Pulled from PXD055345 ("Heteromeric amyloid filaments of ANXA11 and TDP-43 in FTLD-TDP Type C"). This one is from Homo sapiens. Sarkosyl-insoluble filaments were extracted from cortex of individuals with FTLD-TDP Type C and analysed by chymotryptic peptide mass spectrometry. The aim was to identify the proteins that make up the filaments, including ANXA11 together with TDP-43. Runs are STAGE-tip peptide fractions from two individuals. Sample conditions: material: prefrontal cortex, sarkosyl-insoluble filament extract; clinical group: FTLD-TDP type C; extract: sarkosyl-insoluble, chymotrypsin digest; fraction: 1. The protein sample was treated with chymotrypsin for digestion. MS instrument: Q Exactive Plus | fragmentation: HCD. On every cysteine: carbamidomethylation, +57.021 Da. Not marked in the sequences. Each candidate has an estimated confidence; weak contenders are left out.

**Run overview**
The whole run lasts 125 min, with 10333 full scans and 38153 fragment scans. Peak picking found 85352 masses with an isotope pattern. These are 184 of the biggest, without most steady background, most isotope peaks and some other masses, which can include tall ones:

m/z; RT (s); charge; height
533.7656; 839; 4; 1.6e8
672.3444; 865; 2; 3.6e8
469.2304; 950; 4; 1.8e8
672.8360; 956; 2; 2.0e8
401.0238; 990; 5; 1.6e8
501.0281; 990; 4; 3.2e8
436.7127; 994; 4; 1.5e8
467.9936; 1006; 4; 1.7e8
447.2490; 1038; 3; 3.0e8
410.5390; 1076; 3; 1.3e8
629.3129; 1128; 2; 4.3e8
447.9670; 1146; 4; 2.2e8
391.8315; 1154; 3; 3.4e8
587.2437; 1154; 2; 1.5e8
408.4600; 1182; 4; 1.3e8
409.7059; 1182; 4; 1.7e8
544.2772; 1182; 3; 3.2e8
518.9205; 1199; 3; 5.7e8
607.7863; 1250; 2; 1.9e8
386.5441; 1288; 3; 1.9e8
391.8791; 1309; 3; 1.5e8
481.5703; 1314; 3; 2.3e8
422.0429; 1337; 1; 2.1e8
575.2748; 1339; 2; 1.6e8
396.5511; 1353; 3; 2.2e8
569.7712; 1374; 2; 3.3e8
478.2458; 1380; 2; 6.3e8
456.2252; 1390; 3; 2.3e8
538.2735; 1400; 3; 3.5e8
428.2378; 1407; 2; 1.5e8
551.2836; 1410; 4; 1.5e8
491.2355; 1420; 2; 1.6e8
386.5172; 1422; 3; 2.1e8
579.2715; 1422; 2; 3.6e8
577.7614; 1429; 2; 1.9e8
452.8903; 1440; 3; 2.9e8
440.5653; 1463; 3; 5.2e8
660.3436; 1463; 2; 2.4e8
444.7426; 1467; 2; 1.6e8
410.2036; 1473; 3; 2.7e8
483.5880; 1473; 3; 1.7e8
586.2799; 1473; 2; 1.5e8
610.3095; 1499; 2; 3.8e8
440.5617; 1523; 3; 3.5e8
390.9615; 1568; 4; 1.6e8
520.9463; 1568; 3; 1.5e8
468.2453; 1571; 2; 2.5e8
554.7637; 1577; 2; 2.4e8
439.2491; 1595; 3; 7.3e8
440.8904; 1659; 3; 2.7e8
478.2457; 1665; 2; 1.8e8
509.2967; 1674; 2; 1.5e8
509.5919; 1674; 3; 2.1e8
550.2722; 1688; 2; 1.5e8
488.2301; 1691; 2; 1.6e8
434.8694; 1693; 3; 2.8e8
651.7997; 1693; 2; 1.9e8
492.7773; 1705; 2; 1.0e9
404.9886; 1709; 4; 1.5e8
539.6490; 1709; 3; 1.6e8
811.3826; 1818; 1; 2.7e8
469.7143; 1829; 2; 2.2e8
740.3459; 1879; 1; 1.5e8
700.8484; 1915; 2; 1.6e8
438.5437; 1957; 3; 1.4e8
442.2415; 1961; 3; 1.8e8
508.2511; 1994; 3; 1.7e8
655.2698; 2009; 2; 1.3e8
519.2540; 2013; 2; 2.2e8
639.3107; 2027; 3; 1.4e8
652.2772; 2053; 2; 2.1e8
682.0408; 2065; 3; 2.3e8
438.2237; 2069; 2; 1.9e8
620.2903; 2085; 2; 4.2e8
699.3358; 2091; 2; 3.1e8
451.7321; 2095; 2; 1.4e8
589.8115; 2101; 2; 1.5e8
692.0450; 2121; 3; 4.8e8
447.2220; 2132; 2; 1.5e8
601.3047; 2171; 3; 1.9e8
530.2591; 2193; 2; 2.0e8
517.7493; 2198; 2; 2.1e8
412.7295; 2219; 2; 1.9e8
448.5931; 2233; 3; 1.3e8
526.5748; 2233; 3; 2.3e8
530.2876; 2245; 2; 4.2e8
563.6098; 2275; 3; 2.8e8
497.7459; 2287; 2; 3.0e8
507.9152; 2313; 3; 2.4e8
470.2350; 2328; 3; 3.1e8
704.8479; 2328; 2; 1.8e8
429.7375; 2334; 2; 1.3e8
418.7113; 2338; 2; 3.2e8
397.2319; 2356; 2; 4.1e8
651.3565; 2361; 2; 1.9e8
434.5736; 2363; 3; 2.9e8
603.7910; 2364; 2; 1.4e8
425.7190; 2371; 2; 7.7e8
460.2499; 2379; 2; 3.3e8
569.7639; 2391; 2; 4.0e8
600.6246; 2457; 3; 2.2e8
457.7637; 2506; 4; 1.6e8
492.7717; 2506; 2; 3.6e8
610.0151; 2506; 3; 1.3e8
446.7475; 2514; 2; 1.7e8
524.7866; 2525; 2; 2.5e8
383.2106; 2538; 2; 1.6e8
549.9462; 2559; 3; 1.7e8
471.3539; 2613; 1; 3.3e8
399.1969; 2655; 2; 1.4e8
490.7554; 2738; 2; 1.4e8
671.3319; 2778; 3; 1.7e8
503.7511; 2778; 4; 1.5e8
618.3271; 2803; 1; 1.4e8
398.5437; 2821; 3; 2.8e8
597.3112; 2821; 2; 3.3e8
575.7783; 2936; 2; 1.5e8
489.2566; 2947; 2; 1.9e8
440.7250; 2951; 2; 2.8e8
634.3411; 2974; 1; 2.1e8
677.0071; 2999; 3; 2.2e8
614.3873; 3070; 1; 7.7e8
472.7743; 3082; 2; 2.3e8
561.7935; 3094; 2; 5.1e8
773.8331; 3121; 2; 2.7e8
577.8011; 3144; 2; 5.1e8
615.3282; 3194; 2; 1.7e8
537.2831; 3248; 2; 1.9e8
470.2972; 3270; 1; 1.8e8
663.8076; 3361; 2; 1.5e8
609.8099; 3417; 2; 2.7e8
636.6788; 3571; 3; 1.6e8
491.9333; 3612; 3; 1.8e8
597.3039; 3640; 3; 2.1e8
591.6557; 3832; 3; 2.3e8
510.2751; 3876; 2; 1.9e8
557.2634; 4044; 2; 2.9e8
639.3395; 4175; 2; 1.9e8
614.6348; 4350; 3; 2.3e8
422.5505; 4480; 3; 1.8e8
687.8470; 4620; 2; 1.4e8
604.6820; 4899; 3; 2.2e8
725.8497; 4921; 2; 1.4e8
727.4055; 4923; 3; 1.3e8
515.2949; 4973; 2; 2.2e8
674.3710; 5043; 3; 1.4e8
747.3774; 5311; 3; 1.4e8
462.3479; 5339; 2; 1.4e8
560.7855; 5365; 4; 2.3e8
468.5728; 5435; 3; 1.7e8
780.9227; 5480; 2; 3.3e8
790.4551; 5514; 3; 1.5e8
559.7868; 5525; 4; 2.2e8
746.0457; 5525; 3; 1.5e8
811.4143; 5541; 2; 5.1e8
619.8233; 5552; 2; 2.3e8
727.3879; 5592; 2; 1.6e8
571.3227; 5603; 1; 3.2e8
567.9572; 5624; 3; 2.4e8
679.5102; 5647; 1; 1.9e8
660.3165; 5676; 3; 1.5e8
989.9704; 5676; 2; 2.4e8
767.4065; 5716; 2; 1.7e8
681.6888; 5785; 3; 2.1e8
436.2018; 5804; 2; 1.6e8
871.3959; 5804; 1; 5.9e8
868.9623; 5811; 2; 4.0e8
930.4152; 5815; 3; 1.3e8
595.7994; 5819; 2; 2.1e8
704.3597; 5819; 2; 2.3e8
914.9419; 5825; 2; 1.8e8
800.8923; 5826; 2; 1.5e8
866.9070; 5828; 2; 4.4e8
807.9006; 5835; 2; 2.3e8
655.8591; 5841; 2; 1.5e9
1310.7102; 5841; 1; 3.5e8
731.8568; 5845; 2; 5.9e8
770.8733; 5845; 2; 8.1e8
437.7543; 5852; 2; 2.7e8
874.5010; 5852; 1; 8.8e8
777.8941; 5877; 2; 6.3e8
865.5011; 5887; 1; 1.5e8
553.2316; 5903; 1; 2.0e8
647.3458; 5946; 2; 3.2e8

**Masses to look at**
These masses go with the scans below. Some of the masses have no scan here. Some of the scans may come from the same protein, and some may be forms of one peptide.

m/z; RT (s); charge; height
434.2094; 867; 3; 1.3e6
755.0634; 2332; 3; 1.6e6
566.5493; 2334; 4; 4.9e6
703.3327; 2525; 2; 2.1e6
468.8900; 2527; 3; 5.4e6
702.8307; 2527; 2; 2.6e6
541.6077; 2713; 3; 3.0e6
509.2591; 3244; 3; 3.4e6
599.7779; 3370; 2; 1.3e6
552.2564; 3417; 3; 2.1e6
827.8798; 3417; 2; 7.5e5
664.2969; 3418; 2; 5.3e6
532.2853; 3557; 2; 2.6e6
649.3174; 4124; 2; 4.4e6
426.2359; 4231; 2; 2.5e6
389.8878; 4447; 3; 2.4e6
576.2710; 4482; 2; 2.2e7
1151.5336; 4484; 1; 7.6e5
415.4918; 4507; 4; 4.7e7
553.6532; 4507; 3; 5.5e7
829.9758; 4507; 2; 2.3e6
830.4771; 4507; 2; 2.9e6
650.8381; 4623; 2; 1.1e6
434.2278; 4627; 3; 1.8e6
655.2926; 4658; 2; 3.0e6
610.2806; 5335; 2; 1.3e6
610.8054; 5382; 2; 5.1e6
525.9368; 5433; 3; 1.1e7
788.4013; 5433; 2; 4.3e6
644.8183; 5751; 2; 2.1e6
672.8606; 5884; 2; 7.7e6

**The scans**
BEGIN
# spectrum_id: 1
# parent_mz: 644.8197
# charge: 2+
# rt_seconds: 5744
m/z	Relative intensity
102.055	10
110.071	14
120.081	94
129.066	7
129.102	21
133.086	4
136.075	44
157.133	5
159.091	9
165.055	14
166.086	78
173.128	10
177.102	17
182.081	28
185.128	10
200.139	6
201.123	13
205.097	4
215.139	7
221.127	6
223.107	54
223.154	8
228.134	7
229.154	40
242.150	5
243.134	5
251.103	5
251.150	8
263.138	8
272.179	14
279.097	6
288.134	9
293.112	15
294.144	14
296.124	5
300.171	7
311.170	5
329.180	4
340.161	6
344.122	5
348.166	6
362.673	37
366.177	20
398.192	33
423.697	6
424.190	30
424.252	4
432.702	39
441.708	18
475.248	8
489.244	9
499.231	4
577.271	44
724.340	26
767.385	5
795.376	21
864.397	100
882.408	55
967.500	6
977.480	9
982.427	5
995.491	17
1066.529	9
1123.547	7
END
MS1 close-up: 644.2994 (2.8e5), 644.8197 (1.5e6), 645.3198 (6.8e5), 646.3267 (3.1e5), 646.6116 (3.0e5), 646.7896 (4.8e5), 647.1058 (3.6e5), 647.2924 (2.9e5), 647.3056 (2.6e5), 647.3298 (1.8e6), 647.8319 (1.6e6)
Putative peptide: HIDPNFASLAGF
ID confidence: 99%
Alternative assignments: none close
Source protein: Peroxisomal multifunctional enzyme type 2 (HSD17B4, P51659)
Assignments: 110.071 [immonium H] | 120.081 [immonium F] | 129.066 [internal AG] | 157.133 [internal LA-CO] | 166.086 [y1] | 173.128 [internal SL-CO] | 185.128 [internal LA] | 201.123 [internal SL] | 205.097 [y2-H2O] | 223.107 [y2] | 223.154 [a2] | 242.150 [internal LAG] | 251.150 [b2] | 294.144 [y3] | 329.180 [internal SLAG] | 348.166 [b3-H2O] | 362.673 [b6(2+)] | 366.177 [b3] | 398.192 [b7(2+)] | 432.702 [b8-H2O(2+)] | 441.708 [b8(2+)] | 489.244 [b9-H2O(2+)] | 577.271 [b5] | 724.340 [b6] | 767.385 [a7] | 795.376 [b7] | 864.397 [b8-H2O] | 882.408 [b8] | 967.500 [a9] | 977.480 [b9-H2O] | 995.491 [b9] | 1066.529 [b10] | 1123.547 [b11]

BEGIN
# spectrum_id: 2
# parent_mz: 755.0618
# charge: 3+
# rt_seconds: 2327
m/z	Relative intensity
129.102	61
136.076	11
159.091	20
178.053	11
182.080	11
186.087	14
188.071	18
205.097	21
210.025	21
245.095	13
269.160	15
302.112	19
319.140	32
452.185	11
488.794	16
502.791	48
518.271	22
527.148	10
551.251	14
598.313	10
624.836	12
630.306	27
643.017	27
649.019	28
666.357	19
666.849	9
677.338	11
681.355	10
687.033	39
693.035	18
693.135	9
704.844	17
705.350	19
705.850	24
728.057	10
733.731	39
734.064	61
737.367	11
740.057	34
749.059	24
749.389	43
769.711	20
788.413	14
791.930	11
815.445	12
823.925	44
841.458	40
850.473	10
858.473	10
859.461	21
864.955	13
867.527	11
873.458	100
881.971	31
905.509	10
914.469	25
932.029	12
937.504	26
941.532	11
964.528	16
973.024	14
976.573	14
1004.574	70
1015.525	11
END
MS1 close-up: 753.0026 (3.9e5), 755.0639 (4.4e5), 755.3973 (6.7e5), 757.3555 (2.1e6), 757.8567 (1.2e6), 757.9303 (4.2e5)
Putative peptide: GAIVRQKNHPM[Oxidation]TPEAVKANW
ID confidence: 99%
Alternative assignments: none close
Source protein: Peroxisomal multifunctional enzyme type 2 (HSD17B4, P51659)
Assignments: 159.091 [immonium W] | 186.087 [internal AN] | 205.097 [y1] | 245.095 [internal PM[Oxidation]] | 302.112 [y2-NH3] | 319.140 [y2] | 502.791 [b9(2+)] | 518.271 [y4] | 624.836 [b11(2+)] | 630.306 [y11(2+)] | 666.357 [b12-H2O(2+)] | 666.849 [b12-NH3(2+)] | 733.731 [precursor-CH4SO(3+)] | 734.064 [precursor-CH4SO(3+) M+1] | 749.059 [precursor-H2O(3+)] | 749.389 [precursor-NH3(3+)] | 788.413 [b14(2+)] | 823.925 [b15(2+)] | 873.458 [b16(2+)] | 914.469 [y8] | 937.504 [b17(2+)] | 973.024 [b18(2+)] | 976.573 [a9] | 1004.574 [b9] | 1015.525 [y9]

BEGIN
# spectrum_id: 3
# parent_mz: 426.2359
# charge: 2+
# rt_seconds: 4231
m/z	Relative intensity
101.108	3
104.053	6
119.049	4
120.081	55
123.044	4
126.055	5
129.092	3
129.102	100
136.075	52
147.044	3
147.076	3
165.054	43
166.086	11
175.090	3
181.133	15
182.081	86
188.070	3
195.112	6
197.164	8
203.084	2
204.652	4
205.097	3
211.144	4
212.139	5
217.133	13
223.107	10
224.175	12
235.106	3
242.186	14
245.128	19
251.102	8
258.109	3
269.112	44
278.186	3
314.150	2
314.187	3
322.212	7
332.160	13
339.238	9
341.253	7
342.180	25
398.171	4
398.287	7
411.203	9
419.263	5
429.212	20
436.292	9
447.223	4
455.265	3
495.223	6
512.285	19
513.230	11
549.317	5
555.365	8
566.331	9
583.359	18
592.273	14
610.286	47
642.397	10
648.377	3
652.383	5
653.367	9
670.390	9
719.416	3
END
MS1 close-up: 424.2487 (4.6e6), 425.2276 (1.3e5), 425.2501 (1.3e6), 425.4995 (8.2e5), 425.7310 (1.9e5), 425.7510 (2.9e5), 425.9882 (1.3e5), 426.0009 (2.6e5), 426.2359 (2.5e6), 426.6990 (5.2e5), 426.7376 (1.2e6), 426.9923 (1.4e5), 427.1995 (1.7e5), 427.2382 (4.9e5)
Putative peptide: KLPPFSY
ID confidence: 99%
Alternative assignments: none close
Source protein: Peroxisomal multifunctional enzyme type 2 (HSD17B4, P51659)
Assignments: 101.108 [a1] | 120.081 [immonium F] | 136.075 [immonium Y] | 182.081 [y1] | 195.112 [internal PP] | 211.144 [internal LP] | 217.133 [internal PF-CO] | 224.175 [b2-H2O] | 235.106 [internal FS] | 242.186 [b2] | 245.128 [internal PF] | 251.102 [y2-H2O] | 269.112 [y2] | 314.150 [internal PFS-H2O] | 322.212 [b3-NH3] | 332.160 [internal PFS] | 339.238 [b3] | 342.180 [internal PPF] | 398.171 [y3-H2O] | 419.263 [b4-NH3] | 429.212 [internal PPFS] | 436.292 [b4] | 455.265 [internal LPPF] | 495.223 [y4-H2O] | 513.230 [y4] | 555.365 [a5] | 566.331 [b5-NH3] | 583.359 [b5] | 592.273 [y5-H2O] | 610.286 [y5] | 642.397 [a6] | 652.383 [b6-H2O] | 653.367 [b6-NH3] | 670.390 [b6]

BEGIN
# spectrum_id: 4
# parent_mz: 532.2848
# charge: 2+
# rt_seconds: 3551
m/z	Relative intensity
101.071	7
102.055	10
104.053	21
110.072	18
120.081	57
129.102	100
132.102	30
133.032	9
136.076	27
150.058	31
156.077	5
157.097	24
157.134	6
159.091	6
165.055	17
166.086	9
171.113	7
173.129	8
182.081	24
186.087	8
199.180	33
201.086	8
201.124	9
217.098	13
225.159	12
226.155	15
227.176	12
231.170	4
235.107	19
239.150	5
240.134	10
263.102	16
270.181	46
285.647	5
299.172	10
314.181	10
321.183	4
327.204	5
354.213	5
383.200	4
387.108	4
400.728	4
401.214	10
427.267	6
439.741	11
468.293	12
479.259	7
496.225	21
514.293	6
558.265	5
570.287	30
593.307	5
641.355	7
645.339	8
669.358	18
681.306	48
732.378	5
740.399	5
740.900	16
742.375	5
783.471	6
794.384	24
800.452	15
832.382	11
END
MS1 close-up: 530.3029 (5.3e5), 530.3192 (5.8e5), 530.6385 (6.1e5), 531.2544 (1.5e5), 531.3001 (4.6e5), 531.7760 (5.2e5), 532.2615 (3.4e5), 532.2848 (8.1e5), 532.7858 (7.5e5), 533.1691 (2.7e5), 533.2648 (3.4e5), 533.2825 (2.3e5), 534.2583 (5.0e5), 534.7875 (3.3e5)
Putative peptide: GVIIGQKSMM
ID confidence: 99%
Alternative assignments: none close
Source protein: Peroxisomal multifunctional enzyme type 2 (HSD17B4, P51659)
Assignments: 101.071 [immonium Q] | 104.053 [immonium M] | 129.102 [a2] | 150.058 [y1] | 157.097 [b2] | 270.181 [b3] | 299.172 [internal IGQ] | 314.181 [internal GQK] | 401.214 [internal GQKS] | 427.267 [internal IGQK] | 496.225 [y4] | 681.306 [y6] | 783.471 [b8] | 794.384 [y7]

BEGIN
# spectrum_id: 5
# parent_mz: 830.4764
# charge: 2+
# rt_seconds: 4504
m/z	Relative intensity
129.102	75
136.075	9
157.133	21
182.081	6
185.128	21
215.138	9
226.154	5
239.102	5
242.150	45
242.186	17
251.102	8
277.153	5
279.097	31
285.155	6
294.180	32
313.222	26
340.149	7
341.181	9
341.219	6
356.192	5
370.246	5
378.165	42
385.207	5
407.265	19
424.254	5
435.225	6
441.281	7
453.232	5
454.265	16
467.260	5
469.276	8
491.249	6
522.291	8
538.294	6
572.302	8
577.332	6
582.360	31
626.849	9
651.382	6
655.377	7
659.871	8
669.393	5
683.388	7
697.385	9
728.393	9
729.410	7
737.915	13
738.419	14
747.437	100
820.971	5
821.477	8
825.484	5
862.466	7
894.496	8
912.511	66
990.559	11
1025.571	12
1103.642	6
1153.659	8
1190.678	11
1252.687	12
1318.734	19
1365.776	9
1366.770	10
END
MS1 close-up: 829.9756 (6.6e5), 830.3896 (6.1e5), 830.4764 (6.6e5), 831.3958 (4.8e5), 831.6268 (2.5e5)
Putative peptide: ALGVGASIKDPKDLKF picked at isotope +1
ID confidence: 99%
Alternative assignments: none close
Source protein: Peroxisomal multifunctional enzyme type 2 (HSD17B4, P51659)
Assignments: 157.133 [a2] | 185.128 [b2] | 226.154 [internal PK] | 242.150 [b3] | 242.186 [internal IK] | 277.153 [y2-NH3] | 285.155 [internal GVGA] | 294.180 [y2] | 313.222 [a4] | 341.181 [internal KDP] | 341.219 [b4] | 407.265 [y3] | 441.281 [a6] | 454.265 [internal IKDP] | 469.276 [b6] | 522.291 [y4] | 538.294 [b7-H2O] | 582.360 [internal PKDLK] | 626.849 [b13(2+)] | 651.382 [b8-H2O] | 659.871 [y12(2+)] | 669.393 [b8] | 683.388 [b14(2+)] | 729.410 [y14-NH3(2+)] | 737.915 [y14(2+)] | 738.419 [y14(2+) M+1] | 747.437 [y6] | 820.971 [precursor-H2O(2+)] | 821.477 [precursor-H2O(2+) M+1] | 862.466 [y7] | 894.496 [b10-H2O] | 912.511 [b10] | 990.559 [y8] | 1103.642 [y9] | 1190.678 [y10] | 1252.687 [b13] | 1318.734 [y12] | 1365.776 [b14] | 1366.770 [b14 M+1]

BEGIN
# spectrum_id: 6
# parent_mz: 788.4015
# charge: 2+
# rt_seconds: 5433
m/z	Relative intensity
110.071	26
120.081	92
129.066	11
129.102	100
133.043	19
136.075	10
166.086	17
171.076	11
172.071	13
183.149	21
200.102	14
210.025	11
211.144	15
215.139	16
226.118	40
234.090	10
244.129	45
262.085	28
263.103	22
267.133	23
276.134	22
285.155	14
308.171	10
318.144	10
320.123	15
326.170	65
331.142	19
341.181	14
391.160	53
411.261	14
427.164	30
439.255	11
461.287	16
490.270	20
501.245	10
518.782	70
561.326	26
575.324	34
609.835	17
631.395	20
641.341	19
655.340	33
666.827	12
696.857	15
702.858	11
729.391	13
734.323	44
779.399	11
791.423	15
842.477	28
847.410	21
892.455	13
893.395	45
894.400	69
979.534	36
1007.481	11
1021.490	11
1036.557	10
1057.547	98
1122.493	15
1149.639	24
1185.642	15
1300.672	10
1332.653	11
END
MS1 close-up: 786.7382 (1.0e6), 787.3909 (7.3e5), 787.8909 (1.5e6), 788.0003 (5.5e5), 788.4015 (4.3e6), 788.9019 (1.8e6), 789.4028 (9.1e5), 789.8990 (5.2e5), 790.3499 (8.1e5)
Putative peptide: AGFDKPILHGLCTF
ID confidence: 99%
Alternative assignments: none close
Source protein: Peroxisomal multifunctional enzyme type 2 (HSD17B4, P51659)
Assignments: 110.071 [immonium H] | 120.081 [immonium F] | 129.066 [b2] | 133.043 [immonium C(cam)] | 166.086 [y1] | 183.149 [internal PI-CO] | 211.144 [internal PI] | 234.090 [internal CT-CO] | 244.129 [internal DK] | 262.085 [internal CT] | 263.103 [internal FD] | 267.133 [y2] | 276.134 [b3] | 308.171 [internal LHG] | 320.123 [internal GFD] | 331.142 [internal GLC] | 341.181 [internal DKP] | 391.160 [b4] | 427.164 [y3] | 461.287 [internal PILH] | 490.270 [b9(2+)] | 501.245 [b5-H2O] | 518.782 [b10(2+)] | 575.324 [b11(2+)] | 631.395 [internal PILHGL] | 655.340 [b12(2+)] | 696.857 [b13-H2O(2+)] | 729.391 [b7] | 734.323 [y6] | 779.399 [precursor-H2O(2+)] | 842.477 [b8] | 847.410 [y7] | 979.534 [b9] | 1036.557 [b10] | 1057.547 [y9] | 1149.639 [b11] | 1185.642 [y10] | 1300.672 [y11]

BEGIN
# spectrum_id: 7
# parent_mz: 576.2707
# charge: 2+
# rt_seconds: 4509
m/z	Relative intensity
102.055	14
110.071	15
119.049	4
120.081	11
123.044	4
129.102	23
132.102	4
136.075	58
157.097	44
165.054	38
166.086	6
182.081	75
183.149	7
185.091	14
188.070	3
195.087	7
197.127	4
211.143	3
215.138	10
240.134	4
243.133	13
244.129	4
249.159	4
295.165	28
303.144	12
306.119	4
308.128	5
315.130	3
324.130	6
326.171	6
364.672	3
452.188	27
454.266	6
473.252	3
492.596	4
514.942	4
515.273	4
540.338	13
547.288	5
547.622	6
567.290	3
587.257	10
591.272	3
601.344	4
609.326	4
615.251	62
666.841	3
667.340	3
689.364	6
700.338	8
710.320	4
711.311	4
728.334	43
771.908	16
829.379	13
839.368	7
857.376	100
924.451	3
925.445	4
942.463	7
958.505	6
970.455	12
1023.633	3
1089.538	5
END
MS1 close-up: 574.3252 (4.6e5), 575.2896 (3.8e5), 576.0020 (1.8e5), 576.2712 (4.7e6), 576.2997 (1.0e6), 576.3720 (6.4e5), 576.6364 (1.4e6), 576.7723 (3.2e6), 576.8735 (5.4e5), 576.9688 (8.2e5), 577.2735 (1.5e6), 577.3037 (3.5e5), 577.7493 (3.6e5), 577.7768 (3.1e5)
Putative peptide: HGEQYLELY
ID confidence: 99%
Alternative assignments: none close
Source protein: Peroxisomal multifunctional enzyme type 2 (HSD17B4, P51659)
Assignments: 102.055 [immonium E] | 110.071 [immonium H] | 136.075 [immonium Y] | 182.081 [y1] | 195.087 [b2] | 215.138 [internal LE-CO] | 243.133 [internal LE] | 295.165 [y2] | 306.119 [b3-H2O] | 308.128 [b5(2+)] | 315.130 [internal GEQ] | 324.130 [b3] | 364.672 [b6(2+)] | 452.188 [b4] | 587.257 [a5] | 615.251 [b5] | 700.338 [a6] | 710.320 [b6-H2O] | 711.311 [b6-NH3] | 728.334 [b6] | 829.379 [a7] | 839.368 [b7-H2O] | 857.376 [b7] | 942.463 [a8] | 970.455 [b8]

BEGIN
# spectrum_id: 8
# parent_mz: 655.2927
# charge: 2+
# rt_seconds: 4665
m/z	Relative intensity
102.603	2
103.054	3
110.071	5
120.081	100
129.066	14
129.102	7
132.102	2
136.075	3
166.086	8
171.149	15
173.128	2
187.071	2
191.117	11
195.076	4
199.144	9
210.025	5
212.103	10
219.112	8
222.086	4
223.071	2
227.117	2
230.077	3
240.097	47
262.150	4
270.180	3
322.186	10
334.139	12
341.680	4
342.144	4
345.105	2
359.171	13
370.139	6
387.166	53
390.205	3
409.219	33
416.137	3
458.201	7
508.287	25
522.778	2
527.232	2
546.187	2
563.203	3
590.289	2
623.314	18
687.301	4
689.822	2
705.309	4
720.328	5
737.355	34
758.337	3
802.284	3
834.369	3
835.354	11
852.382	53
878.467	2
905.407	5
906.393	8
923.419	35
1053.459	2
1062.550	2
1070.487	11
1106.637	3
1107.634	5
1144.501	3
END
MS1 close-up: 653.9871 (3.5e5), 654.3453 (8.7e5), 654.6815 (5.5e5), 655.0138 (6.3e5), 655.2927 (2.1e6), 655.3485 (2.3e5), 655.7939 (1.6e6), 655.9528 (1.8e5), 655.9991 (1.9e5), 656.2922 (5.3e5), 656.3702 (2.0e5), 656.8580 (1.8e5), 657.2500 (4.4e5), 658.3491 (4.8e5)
Putative peptide: [Gln->pyro-Glu]-QQFADNDVSRF
ID confidence: 99%
Alternative assignments: none close
Source protein: Peroxisomal multifunctional enzyme type 2 (HSD17B4, P51659)
Assignments: 120.081 [immonium F] | 166.086 [y1] | 187.071 [internal AD] | 191.117 [internal FA-CO] | 212.103 [a2] | 219.112 [internal FA] | 222.086 [b2-H2O] | 223.071 [b2-NH3] | 230.077 [internal DN] | 240.097 [b2] | 322.186 [y2] | 334.139 [internal FAD] | 345.105 [internal DND] | 359.171 [a3] | 370.139 [b3-NH3] | 387.166 [b3] | 409.219 [y3] | 416.137 [internal ADND] | 458.201 [b4] | 508.287 [y4] | 527.232 [y9-NH3(2+)] | 623.314 [y5] | 720.328 [y6-NH3] | 737.355 [y6] | 834.369 [y7-H2O] | 835.354 [y7-NH3] | 852.382 [y7] | 905.407 [y8-H2O] | 906.393 [y8-NH3] | 923.419 [y8] | 1053.459 [y9-NH3] | 1070.487 [y9] | 1144.501 [b10]

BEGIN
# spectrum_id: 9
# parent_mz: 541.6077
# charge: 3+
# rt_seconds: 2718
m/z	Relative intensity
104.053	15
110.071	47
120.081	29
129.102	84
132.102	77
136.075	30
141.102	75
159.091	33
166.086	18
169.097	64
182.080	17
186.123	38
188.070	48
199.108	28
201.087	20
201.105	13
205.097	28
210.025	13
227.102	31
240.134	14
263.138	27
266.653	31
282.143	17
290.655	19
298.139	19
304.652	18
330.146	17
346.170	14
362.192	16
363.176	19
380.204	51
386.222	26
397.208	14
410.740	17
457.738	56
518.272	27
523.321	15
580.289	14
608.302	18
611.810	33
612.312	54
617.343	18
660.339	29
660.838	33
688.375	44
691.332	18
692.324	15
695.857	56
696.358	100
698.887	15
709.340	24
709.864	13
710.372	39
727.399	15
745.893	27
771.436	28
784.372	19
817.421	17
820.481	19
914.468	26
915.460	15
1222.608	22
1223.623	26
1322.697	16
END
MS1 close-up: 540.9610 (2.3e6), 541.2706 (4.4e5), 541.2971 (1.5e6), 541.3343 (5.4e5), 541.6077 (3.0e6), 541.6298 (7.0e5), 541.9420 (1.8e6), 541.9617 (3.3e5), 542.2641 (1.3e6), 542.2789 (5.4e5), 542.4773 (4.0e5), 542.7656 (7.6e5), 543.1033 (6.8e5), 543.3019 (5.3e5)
Compared with scan 2, the neutral mass is about 640.36 Da lighter. The peaks in common include scan 2's y1, y4 and y8. Moved by the same mass, divided by the ion's charge: scan 2's b11(2+) to 304.652 (b5(2+) here).
Putative peptide: KNHPMTPEAVKANW
ID confidence: 99%
Alternative assignments: none close
Source protein: Peroxisomal multifunctional enzyme type 2 (HSD17B4, P51659)
Assignments: 104.053 [immonium M] | 110.071 [immonium H] | 159.091 [immonium W] | 205.097 [y1] | 298.139 [internal PEA] | 304.652 [b5(2+)] | 330.146 [internal PMT] | 346.170 [b6-H2O(2+)] | 362.192 [b3-H2O] | 363.176 [b3-NH3] | 380.204 [b3] | 397.208 [internal PEAV] | 457.738 [y8(2+)] | 518.272 [y4] | 608.302 [b5] | 617.343 [y5] | 688.375 [y6] | 691.332 [b6-H2O] | 692.324 [b6-NH3] | 709.340 [b6] | 709.864 [b13(2+)] | 817.421 [y7] | 914.468 [y8]

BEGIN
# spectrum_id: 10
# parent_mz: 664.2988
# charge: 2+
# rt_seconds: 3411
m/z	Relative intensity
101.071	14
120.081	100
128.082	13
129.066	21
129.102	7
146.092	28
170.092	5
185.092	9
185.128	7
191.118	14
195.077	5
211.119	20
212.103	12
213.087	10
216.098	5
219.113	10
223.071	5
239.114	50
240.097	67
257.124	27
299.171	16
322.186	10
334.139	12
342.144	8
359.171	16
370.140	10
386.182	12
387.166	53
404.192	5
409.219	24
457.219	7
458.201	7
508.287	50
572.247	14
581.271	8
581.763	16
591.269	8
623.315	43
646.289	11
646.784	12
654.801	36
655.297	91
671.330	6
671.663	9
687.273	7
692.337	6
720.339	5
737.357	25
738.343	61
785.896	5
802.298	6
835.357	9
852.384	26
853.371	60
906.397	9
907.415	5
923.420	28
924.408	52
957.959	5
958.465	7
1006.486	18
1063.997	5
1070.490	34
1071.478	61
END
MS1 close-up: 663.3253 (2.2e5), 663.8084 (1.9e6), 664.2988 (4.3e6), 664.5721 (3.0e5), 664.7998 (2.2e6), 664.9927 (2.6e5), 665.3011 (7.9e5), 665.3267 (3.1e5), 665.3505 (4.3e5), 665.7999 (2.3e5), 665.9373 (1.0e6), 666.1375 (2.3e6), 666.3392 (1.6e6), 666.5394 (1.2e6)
Relative to scan 8, the neutral mass is about 18.01 Da heavier. Recurring here: scan 8's y2, y3, y4 and y5.
Putative peptide: QQFADN[Deamidated]DVSRF
ID confidence: 99%
Alternative assignments: none close
Source protein: Peroxisomal multifunctional enzyme type 2 (HSD17B4, P51659)
Assignments: 101.071 [a1] | 120.081 [immonium F] | 191.118 [internal FA-CO] | 219.113 [internal FA] | 239.114 [b2-H2O] | 240.097 [b2-NH3] | 257.124 [b2] | 322.186 [y2] | 334.139 [internal FAD] | 386.182 [b3-H2O] | 387.166 [b3-NH3] | 404.192 [b3] | 409.219 [y3] | 457.219 [b4-H2O] | 458.201 [b4-NH3] | 508.287 [y4] | 572.247 [b5-H2O] | 581.763 [b10(2+)] | 591.269 [y10-H2O(2+)] | 623.315 [y5] | 655.297 [precursor-H2O(2+)] | 687.273 [b6-H2O] | 720.339 [y6-H2O] | 738.343 [y6] | 802.298 [b7-H2O] | 835.357 [y7-H2O] | 853.371 [y7] | 906.397 [y8-H2O] | 924.408 [y8] | 1071.478 [y9]

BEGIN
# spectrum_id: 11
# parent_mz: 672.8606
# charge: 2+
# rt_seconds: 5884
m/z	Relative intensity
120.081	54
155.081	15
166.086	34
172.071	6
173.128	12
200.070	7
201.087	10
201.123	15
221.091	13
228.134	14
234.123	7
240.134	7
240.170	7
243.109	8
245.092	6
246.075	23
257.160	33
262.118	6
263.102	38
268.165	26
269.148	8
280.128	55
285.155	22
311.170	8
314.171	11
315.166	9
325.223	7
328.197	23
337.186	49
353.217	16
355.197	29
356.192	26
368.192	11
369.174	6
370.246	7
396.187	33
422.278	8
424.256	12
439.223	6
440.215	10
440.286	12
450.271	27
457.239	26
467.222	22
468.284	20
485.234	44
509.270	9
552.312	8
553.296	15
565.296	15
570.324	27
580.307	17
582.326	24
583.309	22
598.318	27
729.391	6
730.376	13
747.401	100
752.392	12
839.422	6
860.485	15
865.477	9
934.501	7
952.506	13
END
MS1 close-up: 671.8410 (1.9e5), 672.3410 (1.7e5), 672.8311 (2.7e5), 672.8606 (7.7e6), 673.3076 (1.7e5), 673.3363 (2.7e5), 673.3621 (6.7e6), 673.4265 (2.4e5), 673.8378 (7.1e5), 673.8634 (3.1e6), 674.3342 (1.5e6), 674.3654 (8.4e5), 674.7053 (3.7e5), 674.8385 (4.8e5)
Putative peptide: GGGLAEIPGLSINF
ID confidence: 99%
Alternative assignments: none close
Source protein: Peroxisomal multifunctional enzyme type 2 (HSD17B4, P51659)
Assignments: 120.081 [immonium F] | 155.081 [internal PG] | 166.086 [y1] | 172.071 [b3] | 173.128 [internal LS-CO] | 201.087 [internal AE] | 201.123 [internal LS] | 228.134 [internal IN] | 257.160 [a4] | 262.118 [y2-H2O] | 263.102 [y2-NH3] | 268.165 [internal IPG] | 280.128 [y2] | 285.155 [b4] | 314.171 [internal LAE] | 315.166 [internal SIN] | 328.197 [a5] | 355.197 [internal PGLS] | 356.192 [b5] | 457.239 [a6] | 467.222 [b6-H2O] | 468.284 [internal PGLSI] | 485.234 [b6] | 570.324 [a7] | 580.307 [b7-H2O] | 582.326 [internal PGLSIN] | 598.318 [b7] | 729.391 [y7-H2O] | 730.376 [y7-NH3] | 747.401 [y7] | 752.392 [b9] | 860.485 [y8] | 865.477 [b10] | 934.501 [b11-H2O] | 952.506 [b11]

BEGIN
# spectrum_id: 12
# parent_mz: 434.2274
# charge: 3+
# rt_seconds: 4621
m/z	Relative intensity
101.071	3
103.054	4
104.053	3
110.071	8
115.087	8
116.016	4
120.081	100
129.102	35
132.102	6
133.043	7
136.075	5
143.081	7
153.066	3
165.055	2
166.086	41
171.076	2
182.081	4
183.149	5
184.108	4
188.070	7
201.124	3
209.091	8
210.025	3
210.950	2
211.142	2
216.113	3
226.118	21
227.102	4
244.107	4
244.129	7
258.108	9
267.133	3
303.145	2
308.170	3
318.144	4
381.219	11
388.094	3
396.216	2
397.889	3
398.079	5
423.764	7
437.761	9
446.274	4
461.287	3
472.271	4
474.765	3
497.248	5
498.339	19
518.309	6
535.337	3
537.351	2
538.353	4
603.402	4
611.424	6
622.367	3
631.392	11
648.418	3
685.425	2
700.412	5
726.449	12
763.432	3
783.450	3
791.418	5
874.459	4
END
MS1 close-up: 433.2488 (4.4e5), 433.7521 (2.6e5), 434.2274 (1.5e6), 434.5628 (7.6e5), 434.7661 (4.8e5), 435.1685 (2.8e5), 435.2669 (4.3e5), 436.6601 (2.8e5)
Against scan 6, the neutral mass is about 275.13 Da lighter. The peaks in common include scan 6's y1 and y2. Shifted by that mass, divided by the ion's charge: that scan's b10(2+) to 381.219 (b7(2+) here), b11(2+) to 437.761 (b8(2+) here).
Putative peptide: DKPILHGLCTF
ID confidence: 95%
Alternative assignments: none close
Source protein: Peroxisomal multifunctional enzyme type 2 (HSD17B4, P51659)
Assignments: 110.071 [immonium H] | 120.081 [immonium F] | 133.043 [immonium C(cam)] | 166.086 [y1] | 183.149 [internal PI-CO] | 211.142 [internal PI] | 226.118 [b2-H2O] | 227.102 [b2-NH3] | 244.129 [b2] | 267.133 [y2] | 308.170 [internal LHG] | 381.219 [b7(2+)] | 437.761 [b8(2+)] | 461.287 [internal PILH] | 518.309 [internal PILHG] | 631.392 [internal PILHGL]
Probably mixed in: AADIPRIL (2+), giving 132.102 [y1] | 143.081 [b2] | 258.108 [b3] | 498.339 [y4] | 611.424 [y5] | 726.449 [y6]

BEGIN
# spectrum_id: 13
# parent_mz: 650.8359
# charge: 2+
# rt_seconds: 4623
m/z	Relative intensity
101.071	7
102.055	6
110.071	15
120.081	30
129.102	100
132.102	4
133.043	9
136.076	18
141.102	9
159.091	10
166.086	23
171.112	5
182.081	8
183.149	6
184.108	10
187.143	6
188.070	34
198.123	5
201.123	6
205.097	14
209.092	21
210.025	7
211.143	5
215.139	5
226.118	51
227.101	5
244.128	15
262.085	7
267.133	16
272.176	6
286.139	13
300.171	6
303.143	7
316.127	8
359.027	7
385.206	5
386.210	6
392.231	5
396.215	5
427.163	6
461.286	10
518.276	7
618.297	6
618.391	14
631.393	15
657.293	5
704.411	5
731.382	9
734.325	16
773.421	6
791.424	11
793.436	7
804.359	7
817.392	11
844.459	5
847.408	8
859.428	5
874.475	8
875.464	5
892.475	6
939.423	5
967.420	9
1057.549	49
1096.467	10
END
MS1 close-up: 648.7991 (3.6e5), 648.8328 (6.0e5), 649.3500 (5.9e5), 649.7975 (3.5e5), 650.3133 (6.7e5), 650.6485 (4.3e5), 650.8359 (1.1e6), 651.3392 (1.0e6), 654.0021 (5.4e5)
Same neutral mass as scan 12, at another charge and at about the same time. The peaks in common include that scan's b2, y1 and y2.
Putative peptide: DKPILHGLCTF
ID confidence: 99%
Alternative assignments: none close
Source protein: Peroxisomal multifunctional enzyme type 2 (HSD17B4, P51659)
Assignments: 110.071 [immonium H] | 120.081 [immonium F] | 133.043 [immonium C(cam)] | 166.086 [y1] | 226.118 [b2-H2O] | 227.101 [b2-NH3] | 244.128 [b2] | 267.133 [y2] | 427.163 [y3] | 461.286 [internal PILH] | 631.393 [internal PILHGL] | 704.411 [b6] | 734.325 [y6] | 847.408 [y7] | 1057.549 [y9]

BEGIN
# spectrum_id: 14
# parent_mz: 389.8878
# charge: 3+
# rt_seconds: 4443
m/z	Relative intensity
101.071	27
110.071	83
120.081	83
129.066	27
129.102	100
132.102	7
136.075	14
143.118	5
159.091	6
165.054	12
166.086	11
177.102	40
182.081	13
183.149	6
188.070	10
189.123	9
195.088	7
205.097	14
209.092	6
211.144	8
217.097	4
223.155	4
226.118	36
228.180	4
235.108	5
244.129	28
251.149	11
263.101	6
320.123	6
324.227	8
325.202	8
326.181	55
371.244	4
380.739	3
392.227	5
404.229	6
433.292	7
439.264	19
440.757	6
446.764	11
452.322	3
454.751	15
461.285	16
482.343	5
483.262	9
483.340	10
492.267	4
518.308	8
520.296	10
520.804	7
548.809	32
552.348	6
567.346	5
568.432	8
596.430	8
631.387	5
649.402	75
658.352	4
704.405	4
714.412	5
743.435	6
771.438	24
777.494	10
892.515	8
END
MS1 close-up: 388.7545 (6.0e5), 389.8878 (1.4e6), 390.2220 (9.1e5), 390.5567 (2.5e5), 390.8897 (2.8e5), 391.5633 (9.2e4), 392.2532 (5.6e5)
Relative to scan 6, the neutral mass is about 408.15 Da lighter. The peaks in common include that scan's b2. Moved by the same mass: scan 6's y6 to 326.181 (y3 here), y7 to 439.264 (y4 here), y9 to 649.402 (y6 here), y10 to 777.494 (y7 here), y11 to 892.515 (y8 here).
Putative peptide: AGFDKPILHGL
ID confidence: 99%
Alternative assignments: none close
Source protein: Peroxisomal multifunctional enzyme type 2 (HSD17B4, P51659)
Assignments: 101.071 [a2] | 110.071 [immonium H] | 120.081 [immonium F] | 129.066 [b2] | 132.102 [y1] | 177.102 [internal GF-CO] | 183.149 [internal PI-CO] | 189.123 [y2] | 195.088 [internal HG] | 205.097 [internal GF] | 211.144 [internal PI] | 223.155 [internal LH-CO] | 235.108 [internal FD-CO] | 244.129 [internal DK] | 251.149 [internal LH] | 263.101 [internal FD] | 320.123 [internal GFD] | 324.227 [internal PIL] | 325.202 [y6(2+)] | 326.181 [y3] | 380.739 [y7-NH3(2+)] | 439.264 [y4] | 446.764 [y8(2+)] | 452.322 [internal KPIL] | 461.285 [internal PILH] | 518.308 [internal PILHG] | 520.296 [y9(2+)] | 548.809 [y10(2+)] | 552.348 [y5] | 649.402 [y6] | 777.494 [y7] | 892.515 [y8]

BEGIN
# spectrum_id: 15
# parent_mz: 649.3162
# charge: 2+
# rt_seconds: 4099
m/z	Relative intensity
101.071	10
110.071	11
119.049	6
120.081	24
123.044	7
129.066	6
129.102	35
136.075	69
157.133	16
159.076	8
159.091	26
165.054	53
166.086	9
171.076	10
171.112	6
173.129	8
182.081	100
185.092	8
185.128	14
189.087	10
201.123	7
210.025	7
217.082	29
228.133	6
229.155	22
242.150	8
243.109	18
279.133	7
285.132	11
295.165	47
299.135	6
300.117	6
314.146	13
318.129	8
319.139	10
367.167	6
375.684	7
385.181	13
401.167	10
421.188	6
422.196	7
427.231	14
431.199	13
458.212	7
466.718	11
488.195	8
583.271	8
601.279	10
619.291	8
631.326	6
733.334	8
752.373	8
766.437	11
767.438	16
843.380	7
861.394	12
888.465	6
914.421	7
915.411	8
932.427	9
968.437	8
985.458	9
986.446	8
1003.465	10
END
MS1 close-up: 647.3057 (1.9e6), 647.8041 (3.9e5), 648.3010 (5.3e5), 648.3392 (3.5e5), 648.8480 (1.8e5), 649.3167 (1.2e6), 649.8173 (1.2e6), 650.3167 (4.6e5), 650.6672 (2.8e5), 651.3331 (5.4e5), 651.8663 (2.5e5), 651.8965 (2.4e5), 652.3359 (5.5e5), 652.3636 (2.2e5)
Putative peptide: TDTTSLNQAALY
ID confidence: 99%
Alternative assignments: none close
Source protein: Peroxisomal multifunctional enzyme type 2 (HSD17B4, P51659)
Assignments: 101.071 [immonium Q] | 136.075 [immonium Y] | 157.133 [internal AL-CO] | 173.129 [internal SL-CO] | 182.081 [y1] | 185.128 [internal AL] | 189.087 [a2] | 201.123 [internal SL] | 217.082 [b2] | 228.133 [internal LN] | 243.109 [internal NQ] | 295.165 [y2] | 300.117 [b3-H2O] | 314.146 [internal NQA] | 318.129 [b3] | 385.181 [internal NQAA] | 401.167 [b4-H2O] | 427.231 [internal LNQA] | 488.195 [b5-H2O] | 601.279 [b6-H2O] | 619.291 [b6] | 733.334 [b7] | 843.380 [b8-H2O] | 861.394 [b8] | 914.421 [b9-H2O] | 915.411 [b9-NH3] | 932.427 [b9] | 985.458 [b10-H2O] | 986.446 [b10-NH3] | 1003.465 [b10]

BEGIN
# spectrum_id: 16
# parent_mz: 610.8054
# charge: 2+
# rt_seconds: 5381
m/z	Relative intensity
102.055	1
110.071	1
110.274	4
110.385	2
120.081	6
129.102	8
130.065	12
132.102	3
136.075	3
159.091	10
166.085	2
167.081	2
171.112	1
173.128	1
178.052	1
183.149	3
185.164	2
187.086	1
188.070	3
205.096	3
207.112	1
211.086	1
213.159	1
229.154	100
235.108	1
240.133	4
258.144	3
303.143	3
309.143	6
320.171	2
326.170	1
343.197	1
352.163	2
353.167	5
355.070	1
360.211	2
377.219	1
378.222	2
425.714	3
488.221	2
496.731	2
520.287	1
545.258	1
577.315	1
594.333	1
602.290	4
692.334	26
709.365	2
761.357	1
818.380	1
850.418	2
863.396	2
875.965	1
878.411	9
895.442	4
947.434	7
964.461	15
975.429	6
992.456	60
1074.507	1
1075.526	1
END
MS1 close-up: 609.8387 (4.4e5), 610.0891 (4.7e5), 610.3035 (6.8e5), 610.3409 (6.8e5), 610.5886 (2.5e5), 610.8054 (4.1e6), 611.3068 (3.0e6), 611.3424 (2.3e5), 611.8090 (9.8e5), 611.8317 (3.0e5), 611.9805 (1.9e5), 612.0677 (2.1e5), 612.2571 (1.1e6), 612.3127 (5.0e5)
Putative peptide: YRLSGDWNPL
ID confidence: 99%
Alternative assignments: none close
Source protein: Peroxisomal multifunctional enzyme type 2 (HSD17B4, P51659)
Assignments: 132.102 [y1] | 136.075 [immonium Y] | 159.091 [immonium W] | 229.154 [y2] | 240.133 [internal LSG-H2O] | 258.144 [internal LSG] | 303.143 [b2-NH3] | 320.171 [b2] | 326.170 [y3-NH3] | 343.197 [y3] | 488.221 [b8-NH3(2+)] | 496.731 [b8(2+)] | 520.287 [b4] | 545.258 [b9(2+)] | 602.290 [precursor-NH3(2+)] | 692.334 [b6] | 850.418 [a7] | 878.411 [b7] | 964.461 [a8] | 975.429 [b8-NH3] | 992.456 [b8]

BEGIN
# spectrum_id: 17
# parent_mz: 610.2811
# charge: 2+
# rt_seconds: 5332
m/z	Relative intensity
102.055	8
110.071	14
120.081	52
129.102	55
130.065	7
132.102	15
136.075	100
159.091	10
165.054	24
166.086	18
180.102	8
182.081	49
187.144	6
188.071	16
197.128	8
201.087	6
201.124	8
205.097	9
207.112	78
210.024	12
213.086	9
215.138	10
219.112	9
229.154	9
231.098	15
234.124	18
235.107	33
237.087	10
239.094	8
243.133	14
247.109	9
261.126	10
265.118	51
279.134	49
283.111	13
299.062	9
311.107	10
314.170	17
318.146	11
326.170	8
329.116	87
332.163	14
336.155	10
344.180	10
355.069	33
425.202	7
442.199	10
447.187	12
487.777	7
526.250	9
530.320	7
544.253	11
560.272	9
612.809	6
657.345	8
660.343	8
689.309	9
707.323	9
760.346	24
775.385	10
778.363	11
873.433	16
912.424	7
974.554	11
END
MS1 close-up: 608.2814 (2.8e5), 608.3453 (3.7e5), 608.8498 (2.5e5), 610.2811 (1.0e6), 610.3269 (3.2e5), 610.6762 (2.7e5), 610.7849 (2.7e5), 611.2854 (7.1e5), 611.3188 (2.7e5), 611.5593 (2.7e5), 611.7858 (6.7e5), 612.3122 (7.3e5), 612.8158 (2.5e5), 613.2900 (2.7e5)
Putative peptide: AYTELEAIM[Oxidation]Y
ID confidence: 99%
Alternative assignments: none close
Source protein: Peroxisomal multifunctional enzyme type 2 (HSD17B4, P51659)
Assignments: 102.055 [immonium E] | 136.075 [immonium Y] | 182.081 [y1] | 201.087 [internal EA] | 207.112 [a2] | 213.086 [internal TE-H2O] | 215.138 [internal EL-CO] | 231.098 [internal TE] | 235.107 [b2] | 243.133 [internal EL] | 261.126 [internal IM[Oxidation]] | 265.118 [y2-CH4SO] | 311.107 [y2-H2O] | 314.170 [internal LEA] | 318.146 [b3-H2O] | 326.170 [internal TEL-H2O] | 329.116 [y2] | 332.163 [internal AIM[Oxidation]] | 336.155 [b3] | 344.180 [internal TEL] | 442.199 [y3] | 447.187 [b4-H2O] | 560.272 [b5-H2O] | 689.309 [b6-H2O] | 707.323 [b6] | 760.346 [b7-H2O] | 778.363 [b7] | 873.433 [b8-H2O]

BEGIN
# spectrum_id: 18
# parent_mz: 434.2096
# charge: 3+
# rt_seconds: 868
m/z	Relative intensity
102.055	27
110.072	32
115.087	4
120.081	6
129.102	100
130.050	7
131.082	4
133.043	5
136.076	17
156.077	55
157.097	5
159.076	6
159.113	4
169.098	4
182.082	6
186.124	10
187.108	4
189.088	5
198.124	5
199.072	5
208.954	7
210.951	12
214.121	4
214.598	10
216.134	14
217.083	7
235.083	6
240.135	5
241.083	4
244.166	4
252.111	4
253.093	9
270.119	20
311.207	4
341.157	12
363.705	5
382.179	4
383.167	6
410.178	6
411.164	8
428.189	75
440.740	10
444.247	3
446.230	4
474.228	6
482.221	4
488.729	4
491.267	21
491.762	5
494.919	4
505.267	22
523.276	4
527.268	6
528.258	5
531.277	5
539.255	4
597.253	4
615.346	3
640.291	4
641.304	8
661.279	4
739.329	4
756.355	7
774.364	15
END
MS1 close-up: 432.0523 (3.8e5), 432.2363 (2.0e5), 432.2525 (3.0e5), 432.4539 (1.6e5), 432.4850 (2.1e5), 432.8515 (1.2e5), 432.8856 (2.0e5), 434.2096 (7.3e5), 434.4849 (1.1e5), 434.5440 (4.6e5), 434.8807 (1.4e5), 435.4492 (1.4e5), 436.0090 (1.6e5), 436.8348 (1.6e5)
Putative peptide: SKIDSEGGVSANH
ID confidence: 98%
Alternative assignments: none close
Source protein: Peroxisomal multifunctional enzyme type 2 (HSD17B4, P51659)
Assignments: 102.055 [immonium E] | 110.072 [immonium H] | 129.102 [internal GV-CO] | 131.082 [internal SA-CO] | 156.077 [y1] | 157.097 [internal GV] | 159.076 [internal SA] | 159.113 [internal VS-CO] | 169.098 [internal VS-H2O] | 187.108 [internal VS] | 189.088 [internal SE-CO] | 198.124 [b2-H2O] | 199.072 [internal SE-H2O] | 214.121 [internal GGV] | 214.598 [y4(2+)] | 216.134 [b2] | 217.083 [internal SE] | 252.111 [y2-H2O] | 253.093 [y2-NH3] | 270.119 [y2] | 311.207 [b3-H2O] | 341.157 [y3] | 410.178 [y4-H2O] | 411.164 [y4-NH3] | 428.189 [y4] | 444.247 [b4] | 531.277 [b5] | 641.304 [y7] | 756.355 [b8-H2O] | 774.364 [b8]

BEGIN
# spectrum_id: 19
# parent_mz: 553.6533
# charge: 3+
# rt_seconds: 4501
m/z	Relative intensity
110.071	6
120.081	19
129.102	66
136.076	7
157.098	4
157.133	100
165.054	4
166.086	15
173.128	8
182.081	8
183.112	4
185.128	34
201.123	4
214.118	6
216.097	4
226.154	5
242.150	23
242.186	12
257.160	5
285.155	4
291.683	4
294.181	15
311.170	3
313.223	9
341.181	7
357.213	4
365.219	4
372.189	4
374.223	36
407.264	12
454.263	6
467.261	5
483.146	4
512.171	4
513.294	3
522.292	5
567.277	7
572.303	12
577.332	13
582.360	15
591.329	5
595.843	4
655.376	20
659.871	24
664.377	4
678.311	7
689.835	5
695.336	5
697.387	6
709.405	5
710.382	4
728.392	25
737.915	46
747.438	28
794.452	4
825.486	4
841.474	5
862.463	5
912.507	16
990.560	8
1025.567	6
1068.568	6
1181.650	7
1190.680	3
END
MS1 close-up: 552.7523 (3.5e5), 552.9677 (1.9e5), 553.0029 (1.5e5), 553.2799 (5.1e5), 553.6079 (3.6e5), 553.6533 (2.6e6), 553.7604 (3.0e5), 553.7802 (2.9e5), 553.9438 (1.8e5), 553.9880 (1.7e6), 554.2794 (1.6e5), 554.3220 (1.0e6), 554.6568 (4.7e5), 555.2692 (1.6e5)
Putative peptide: ALGVGASIKDPKDLKF
ID confidence: 99%
Alternative assignments: none close
Source protein: Peroxisomal multifunctional enzyme type 2 (HSD17B4, P51659)
Assignments: 120.081 [immonium F] | 129.102 [internal GV-CO] | 157.098 [internal GV] | 157.133 [a2] | 166.086 [y1] | 173.128 [internal SI-CO] | 183.112 [internal SI-H2O] | 185.128 [b2] | 201.123 [internal SI] | 214.118 [internal GVG] | 216.097 [internal GAS] | 226.154 [internal PK] | 242.150 [b3] | 242.186 [internal IK] | 285.155 [internal GVGA] | 294.181 [y2] | 341.181 [internal KDP] | 357.213 [internal IKD] | 365.219 [y6-H2O(2+)] | 374.223 [y6(2+)] | 407.264 [y3] | 454.263 [internal IKDP] | 522.292 [y4] | 582.360 [internal PKDLK] | 595.843 [y10(2+)] | 659.871 [y12(2+)] | 709.405 [y13(2+)] | 737.915 [y14(2+)] | 747.438 [y6] | 794.452 [y15(2+)] | 862.463 [y7] | 912.507 [b10] | 990.560 [y8] | 1190.680 [y10]

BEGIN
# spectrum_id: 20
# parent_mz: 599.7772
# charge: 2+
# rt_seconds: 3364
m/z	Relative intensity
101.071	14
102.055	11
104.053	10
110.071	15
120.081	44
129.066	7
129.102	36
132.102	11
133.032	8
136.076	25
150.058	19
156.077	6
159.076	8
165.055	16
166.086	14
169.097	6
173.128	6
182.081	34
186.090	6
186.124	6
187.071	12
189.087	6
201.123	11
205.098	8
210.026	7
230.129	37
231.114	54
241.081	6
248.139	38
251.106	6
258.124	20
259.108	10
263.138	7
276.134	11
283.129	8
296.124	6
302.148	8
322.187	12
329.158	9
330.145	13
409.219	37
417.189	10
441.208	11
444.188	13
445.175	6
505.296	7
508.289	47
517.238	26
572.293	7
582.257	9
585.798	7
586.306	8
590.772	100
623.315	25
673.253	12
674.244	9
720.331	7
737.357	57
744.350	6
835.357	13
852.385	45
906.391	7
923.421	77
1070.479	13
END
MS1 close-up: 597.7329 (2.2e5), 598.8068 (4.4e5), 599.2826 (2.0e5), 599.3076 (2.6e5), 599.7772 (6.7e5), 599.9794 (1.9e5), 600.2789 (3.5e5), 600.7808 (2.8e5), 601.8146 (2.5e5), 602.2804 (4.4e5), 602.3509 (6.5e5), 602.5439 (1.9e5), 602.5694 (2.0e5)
Relative to scan 8, this peptide measures about 111.03 Da lighter. Shared peaks include scan 8's y1, y2, y3, y4, y5, y6, y7 and y8. Moved by the same mass: that scan's b3 to 276.134 (b2 here).
Putative peptide: QFADNDVSRF
ID confidence: 99%
Alternative assignments: none close
Source protein: Peroxisomal multifunctional enzyme type 2 (HSD17B4, P51659)
Assignments: 101.071 [a1] | 120.081 [immonium F] | 159.076 [internal AD-CO] | 166.086 [y1] | 187.071 [internal AD] | 248.139 [a2] | 258.124 [b2-H2O] | 259.108 [b2-NH3] | 276.134 [b2] | 322.187 [y2] | 329.158 [b3-H2O] | 330.145 [b3-NH3] | 409.219 [y3] | 444.188 [b4-H2O] | 445.175 [b4-NH3] | 508.289 [y4] | 517.238 [b9(2+)] | 590.772 [precursor-H2O(2+)] | 623.315 [y5] | 673.253 [b6-H2O] | 674.244 [b6-NH3] | 720.331 [y6-NH3] | 737.357 [y6] | 835.357 [y7-NH3] | 852.385 [y7] | 906.391 [y8-NH3] | 923.421 [y8]

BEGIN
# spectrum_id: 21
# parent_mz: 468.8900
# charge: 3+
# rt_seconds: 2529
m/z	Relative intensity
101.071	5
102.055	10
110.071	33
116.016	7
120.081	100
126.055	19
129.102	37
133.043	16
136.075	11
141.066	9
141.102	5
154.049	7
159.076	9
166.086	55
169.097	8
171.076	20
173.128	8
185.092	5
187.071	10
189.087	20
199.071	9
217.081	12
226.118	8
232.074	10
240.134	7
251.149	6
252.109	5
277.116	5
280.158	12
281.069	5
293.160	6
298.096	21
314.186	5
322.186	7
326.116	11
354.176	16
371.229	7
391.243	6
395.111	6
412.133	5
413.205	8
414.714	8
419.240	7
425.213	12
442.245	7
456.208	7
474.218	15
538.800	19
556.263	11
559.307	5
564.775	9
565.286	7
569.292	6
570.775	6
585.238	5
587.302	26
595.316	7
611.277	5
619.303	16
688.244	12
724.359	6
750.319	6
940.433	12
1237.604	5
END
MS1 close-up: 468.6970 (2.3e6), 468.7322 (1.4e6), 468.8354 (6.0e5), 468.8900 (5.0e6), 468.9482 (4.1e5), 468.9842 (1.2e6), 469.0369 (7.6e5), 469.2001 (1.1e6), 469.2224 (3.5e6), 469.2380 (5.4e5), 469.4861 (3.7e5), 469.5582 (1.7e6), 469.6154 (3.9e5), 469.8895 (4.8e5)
Putative peptide: SEKELICHNQF
ID confidence: 99%
Alternative assignments: none close
Source protein: Peroxisomal multifunctional enzyme type 2 (HSD17B4, P51659)
Assignments: 101.071 [immonium Q] | 102.055 [immonium E] | 110.071 [immonium H] | 120.081 [immonium F] | 133.043 [immonium C(cam)] | 166.086 [y1] | 189.087 [a2] | 199.071 [b2-H2O] | 217.081 [b2] | 252.109 [internal HN] | 277.116 [y2-NH3] | 298.096 [internal CH] | 371.229 [internal KEL] | 456.208 [b4-H2O] | 474.218 [b4] | 556.263 [b9(2+)] | 559.307 [a5] | 569.292 [b5-H2O] | 587.302 [b5] | 688.244 [y5-NH3]

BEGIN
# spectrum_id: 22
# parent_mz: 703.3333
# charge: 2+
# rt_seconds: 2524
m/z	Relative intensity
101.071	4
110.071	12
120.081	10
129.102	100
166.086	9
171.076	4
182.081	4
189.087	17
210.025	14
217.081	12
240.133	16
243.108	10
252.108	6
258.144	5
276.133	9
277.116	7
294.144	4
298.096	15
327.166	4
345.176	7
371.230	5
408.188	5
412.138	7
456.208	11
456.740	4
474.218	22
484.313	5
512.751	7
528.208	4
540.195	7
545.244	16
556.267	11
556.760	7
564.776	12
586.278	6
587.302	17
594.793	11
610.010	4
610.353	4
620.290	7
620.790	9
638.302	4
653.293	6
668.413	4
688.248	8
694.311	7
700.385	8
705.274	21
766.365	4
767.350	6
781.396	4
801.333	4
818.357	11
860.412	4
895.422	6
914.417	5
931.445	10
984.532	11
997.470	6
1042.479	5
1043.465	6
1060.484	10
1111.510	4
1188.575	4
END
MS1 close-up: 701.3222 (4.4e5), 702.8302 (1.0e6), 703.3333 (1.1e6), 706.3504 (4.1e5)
Putative peptide: SEKELICHNQF picked at isotope +1
ID confidence: 99%
Alternative assignments: none close
Source protein: Peroxisomal multifunctional enzyme type 2 (HSD17B4, P51659)
Assignments: 101.071 [immonium Q] | 110.071 [immonium H] | 120.081 [immonium F] | 166.086 [y1] | 189.087 [a2] | 217.081 [b2] | 240.133 [internal EK-H2O] | 243.108 [internal NQ] | 252.108 [internal HN] | 258.144 [internal EK] | 276.133 [y2-H2O] | 277.116 [y2-NH3] | 294.144 [y2] | 298.096 [internal CH] | 327.166 [b3-H2O] | 345.176 [b3] | 371.230 [internal KEL] | 408.188 [y3] | 412.138 [internal CHN] | 456.208 [b4-H2O] | 474.218 [b4] | 484.313 [internal KELI] | 540.195 [internal CHNQ] | 545.244 [y4] | 556.267 [b9(2+)] | 586.278 [y9-NH3(2+)] | 587.302 [b5] | 594.793 [y9(2+)] | 620.290 [b10(2+)] | 620.790 [b10(2+) M+1] | 688.248 [y5-NH3] | 694.311 [precursor-NH3(2+)] | 700.385 [b6] | 705.274 [y5] | 801.333 [y6-NH3] | 818.357 [y6] | 860.412 [b7] | 914.417 [y7-NH3] | 931.445 [y7] | 997.470 [b8] | 1042.479 [y8-H2O] | 1043.465 [y8-NH3] | 1060.484 [y8] | 1111.510 [b9] | 1188.575 [y9]

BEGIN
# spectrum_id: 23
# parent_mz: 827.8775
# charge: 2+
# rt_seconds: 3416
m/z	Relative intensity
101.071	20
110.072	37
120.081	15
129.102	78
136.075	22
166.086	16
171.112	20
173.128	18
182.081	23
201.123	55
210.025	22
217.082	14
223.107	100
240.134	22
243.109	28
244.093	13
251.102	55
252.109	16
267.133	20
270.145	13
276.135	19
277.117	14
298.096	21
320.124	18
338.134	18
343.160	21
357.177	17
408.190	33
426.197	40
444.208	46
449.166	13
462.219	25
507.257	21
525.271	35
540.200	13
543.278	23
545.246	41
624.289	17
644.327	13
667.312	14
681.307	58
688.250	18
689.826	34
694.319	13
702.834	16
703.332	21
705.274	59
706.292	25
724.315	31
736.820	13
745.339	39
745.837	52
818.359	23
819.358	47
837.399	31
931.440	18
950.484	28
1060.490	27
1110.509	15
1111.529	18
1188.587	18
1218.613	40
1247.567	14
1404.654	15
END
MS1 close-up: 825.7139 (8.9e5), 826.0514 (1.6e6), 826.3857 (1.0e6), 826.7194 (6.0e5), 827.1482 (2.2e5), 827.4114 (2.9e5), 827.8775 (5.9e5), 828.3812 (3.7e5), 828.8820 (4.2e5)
Compared with scan 21, the neutral mass is about 250.09 Da heavier. The peaks in common include scan 21's y1. Moved by the same mass, divided by the ion's charge: that scan's b4 to 724.315 (b6 here), b5 to 837.399 (b7 here), b9(2+) to 681.307 (b11(2+) here).
Putative peptide: SYSEKELICHNQF
ID confidence: 99%
Alternative assignments: none close
Source protein: Peroxisomal multifunctional enzyme type 2 (HSD17B4, P51659)
Assignments: 101.071 [immonium Q] | 110.072 [immonium H] | 120.081 [immonium F] | 136.075 [immonium Y] | 166.086 [y1] | 217.082 [internal SE] | 223.107 [a2] | 243.109 [internal NQ] | 251.102 [b2] | 252.109 [internal HN] | 276.135 [y2-H2O] | 277.117 [y2-NH3] | 298.096 [internal CH] | 320.124 [b3-H2O] | 338.134 [b3] | 408.190 [y3] | 449.166 [b4-H2O] | 540.200 [internal CHNQ] | 545.246 [y4] | 624.289 [b10(2+)] | 681.307 [b11(2+)] | 688.250 [y5-NH3] | 694.319 [y11-NH3(2+)] | 702.834 [y11(2+)] | 703.332 [y11(2+) M+1] | 705.274 [y5] | 724.315 [b6] | 736.820 [b12-NH3(2+)] | 745.339 [b12(2+)] | 745.837 [b12(2+) M+1] | 818.359 [y6] | 819.358 [precursor-NH3(2+)] | 837.399 [b7] | 931.440 [y7] | 950.484 [b8] | 1060.490 [y8] | 1110.509 [b9] | 1188.587 [y9] | 1247.567 [b10] | 1404.654 [y11]

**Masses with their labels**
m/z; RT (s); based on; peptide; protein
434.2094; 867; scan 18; SKIDSEGGVSANH; HSD17B4
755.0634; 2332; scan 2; GAIVRQKNHPM[Oxidation]TPEAVKANW; HSD17B4
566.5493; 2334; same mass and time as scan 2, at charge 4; GAIVRQKNHPM[Oxidation]TPEAVKANW; HSD17B4
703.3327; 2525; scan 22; SEKELICHNQF picked at isotope +1; HSD17B4
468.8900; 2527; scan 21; SEKELICHNQF; HSD17B4
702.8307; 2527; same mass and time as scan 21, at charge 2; SEKELICHNQF; HSD17B4
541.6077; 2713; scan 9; KNHPMTPEAVKANW; HSD17B4
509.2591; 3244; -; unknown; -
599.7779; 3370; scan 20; QFADNDVSRF; HSD17B4
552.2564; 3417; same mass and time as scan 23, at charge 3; SYSEKELICHNQF; HSD17B4
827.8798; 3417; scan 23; SYSEKELICHNQF; HSD17B4
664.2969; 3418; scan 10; QQFADN[Deamidated]DVSRF; HSD17B4
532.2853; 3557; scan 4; GVIIGQKSMM; HSD17B4
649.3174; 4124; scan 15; TDTTSLNQAALY; HSD17B4
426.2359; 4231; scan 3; KLPPFSY; HSD17B4
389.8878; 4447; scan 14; AGFDKPILHGL; HSD17B4
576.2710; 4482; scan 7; HGEQYLELY; HSD17B4
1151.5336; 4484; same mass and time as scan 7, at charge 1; HGEQYLELY; HSD17B4
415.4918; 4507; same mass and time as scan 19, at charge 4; ALGVGASIKDPKDLKF; HSD17B4
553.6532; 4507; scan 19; ALGVGASIKDPKDLKF; HSD17B4
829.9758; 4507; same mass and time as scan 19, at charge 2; ALGVGASIKDPKDLKF; HSD17B4
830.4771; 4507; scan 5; ALGVGASIKDPKDLKF picked at isotope +1; HSD17B4
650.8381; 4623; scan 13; DKPILHGLCTF; HSD17B4
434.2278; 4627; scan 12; DKPILHGLCTF; HSD17B4
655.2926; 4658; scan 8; [Gln->pyro-Glu]-QQFADNDVSRF; HSD17B4
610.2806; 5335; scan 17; AYTELEAIM[Oxidation]Y; HSD17B4
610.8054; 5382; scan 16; YRLSGDWNPL; HSD17B4
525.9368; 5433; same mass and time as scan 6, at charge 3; AGFDKPILHGLCTF; HSD17B4
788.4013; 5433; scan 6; AGFDKPILHGLCTF; HSD17B4
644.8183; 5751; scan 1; HIDPNFASLAGF; HSD17B4
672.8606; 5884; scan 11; GGGLAEIPGLSINF; HSD17B4

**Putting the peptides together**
- Scans 1, 2, 3, 4, 5, 6, 7, 8, 9, 10, 11, 12, 13, 14, 15, 16, 17, 18, 19, 20, 21, 22 and 23: 19 peptides of Peroxisomal multifunctional enzyme type 2 (HSD17B4, P51659). These scans cover residues 254-273, 300-312, 331-363, 378-401, 406-414, 447-459, 494-537 and 546-556 of its 736 residues.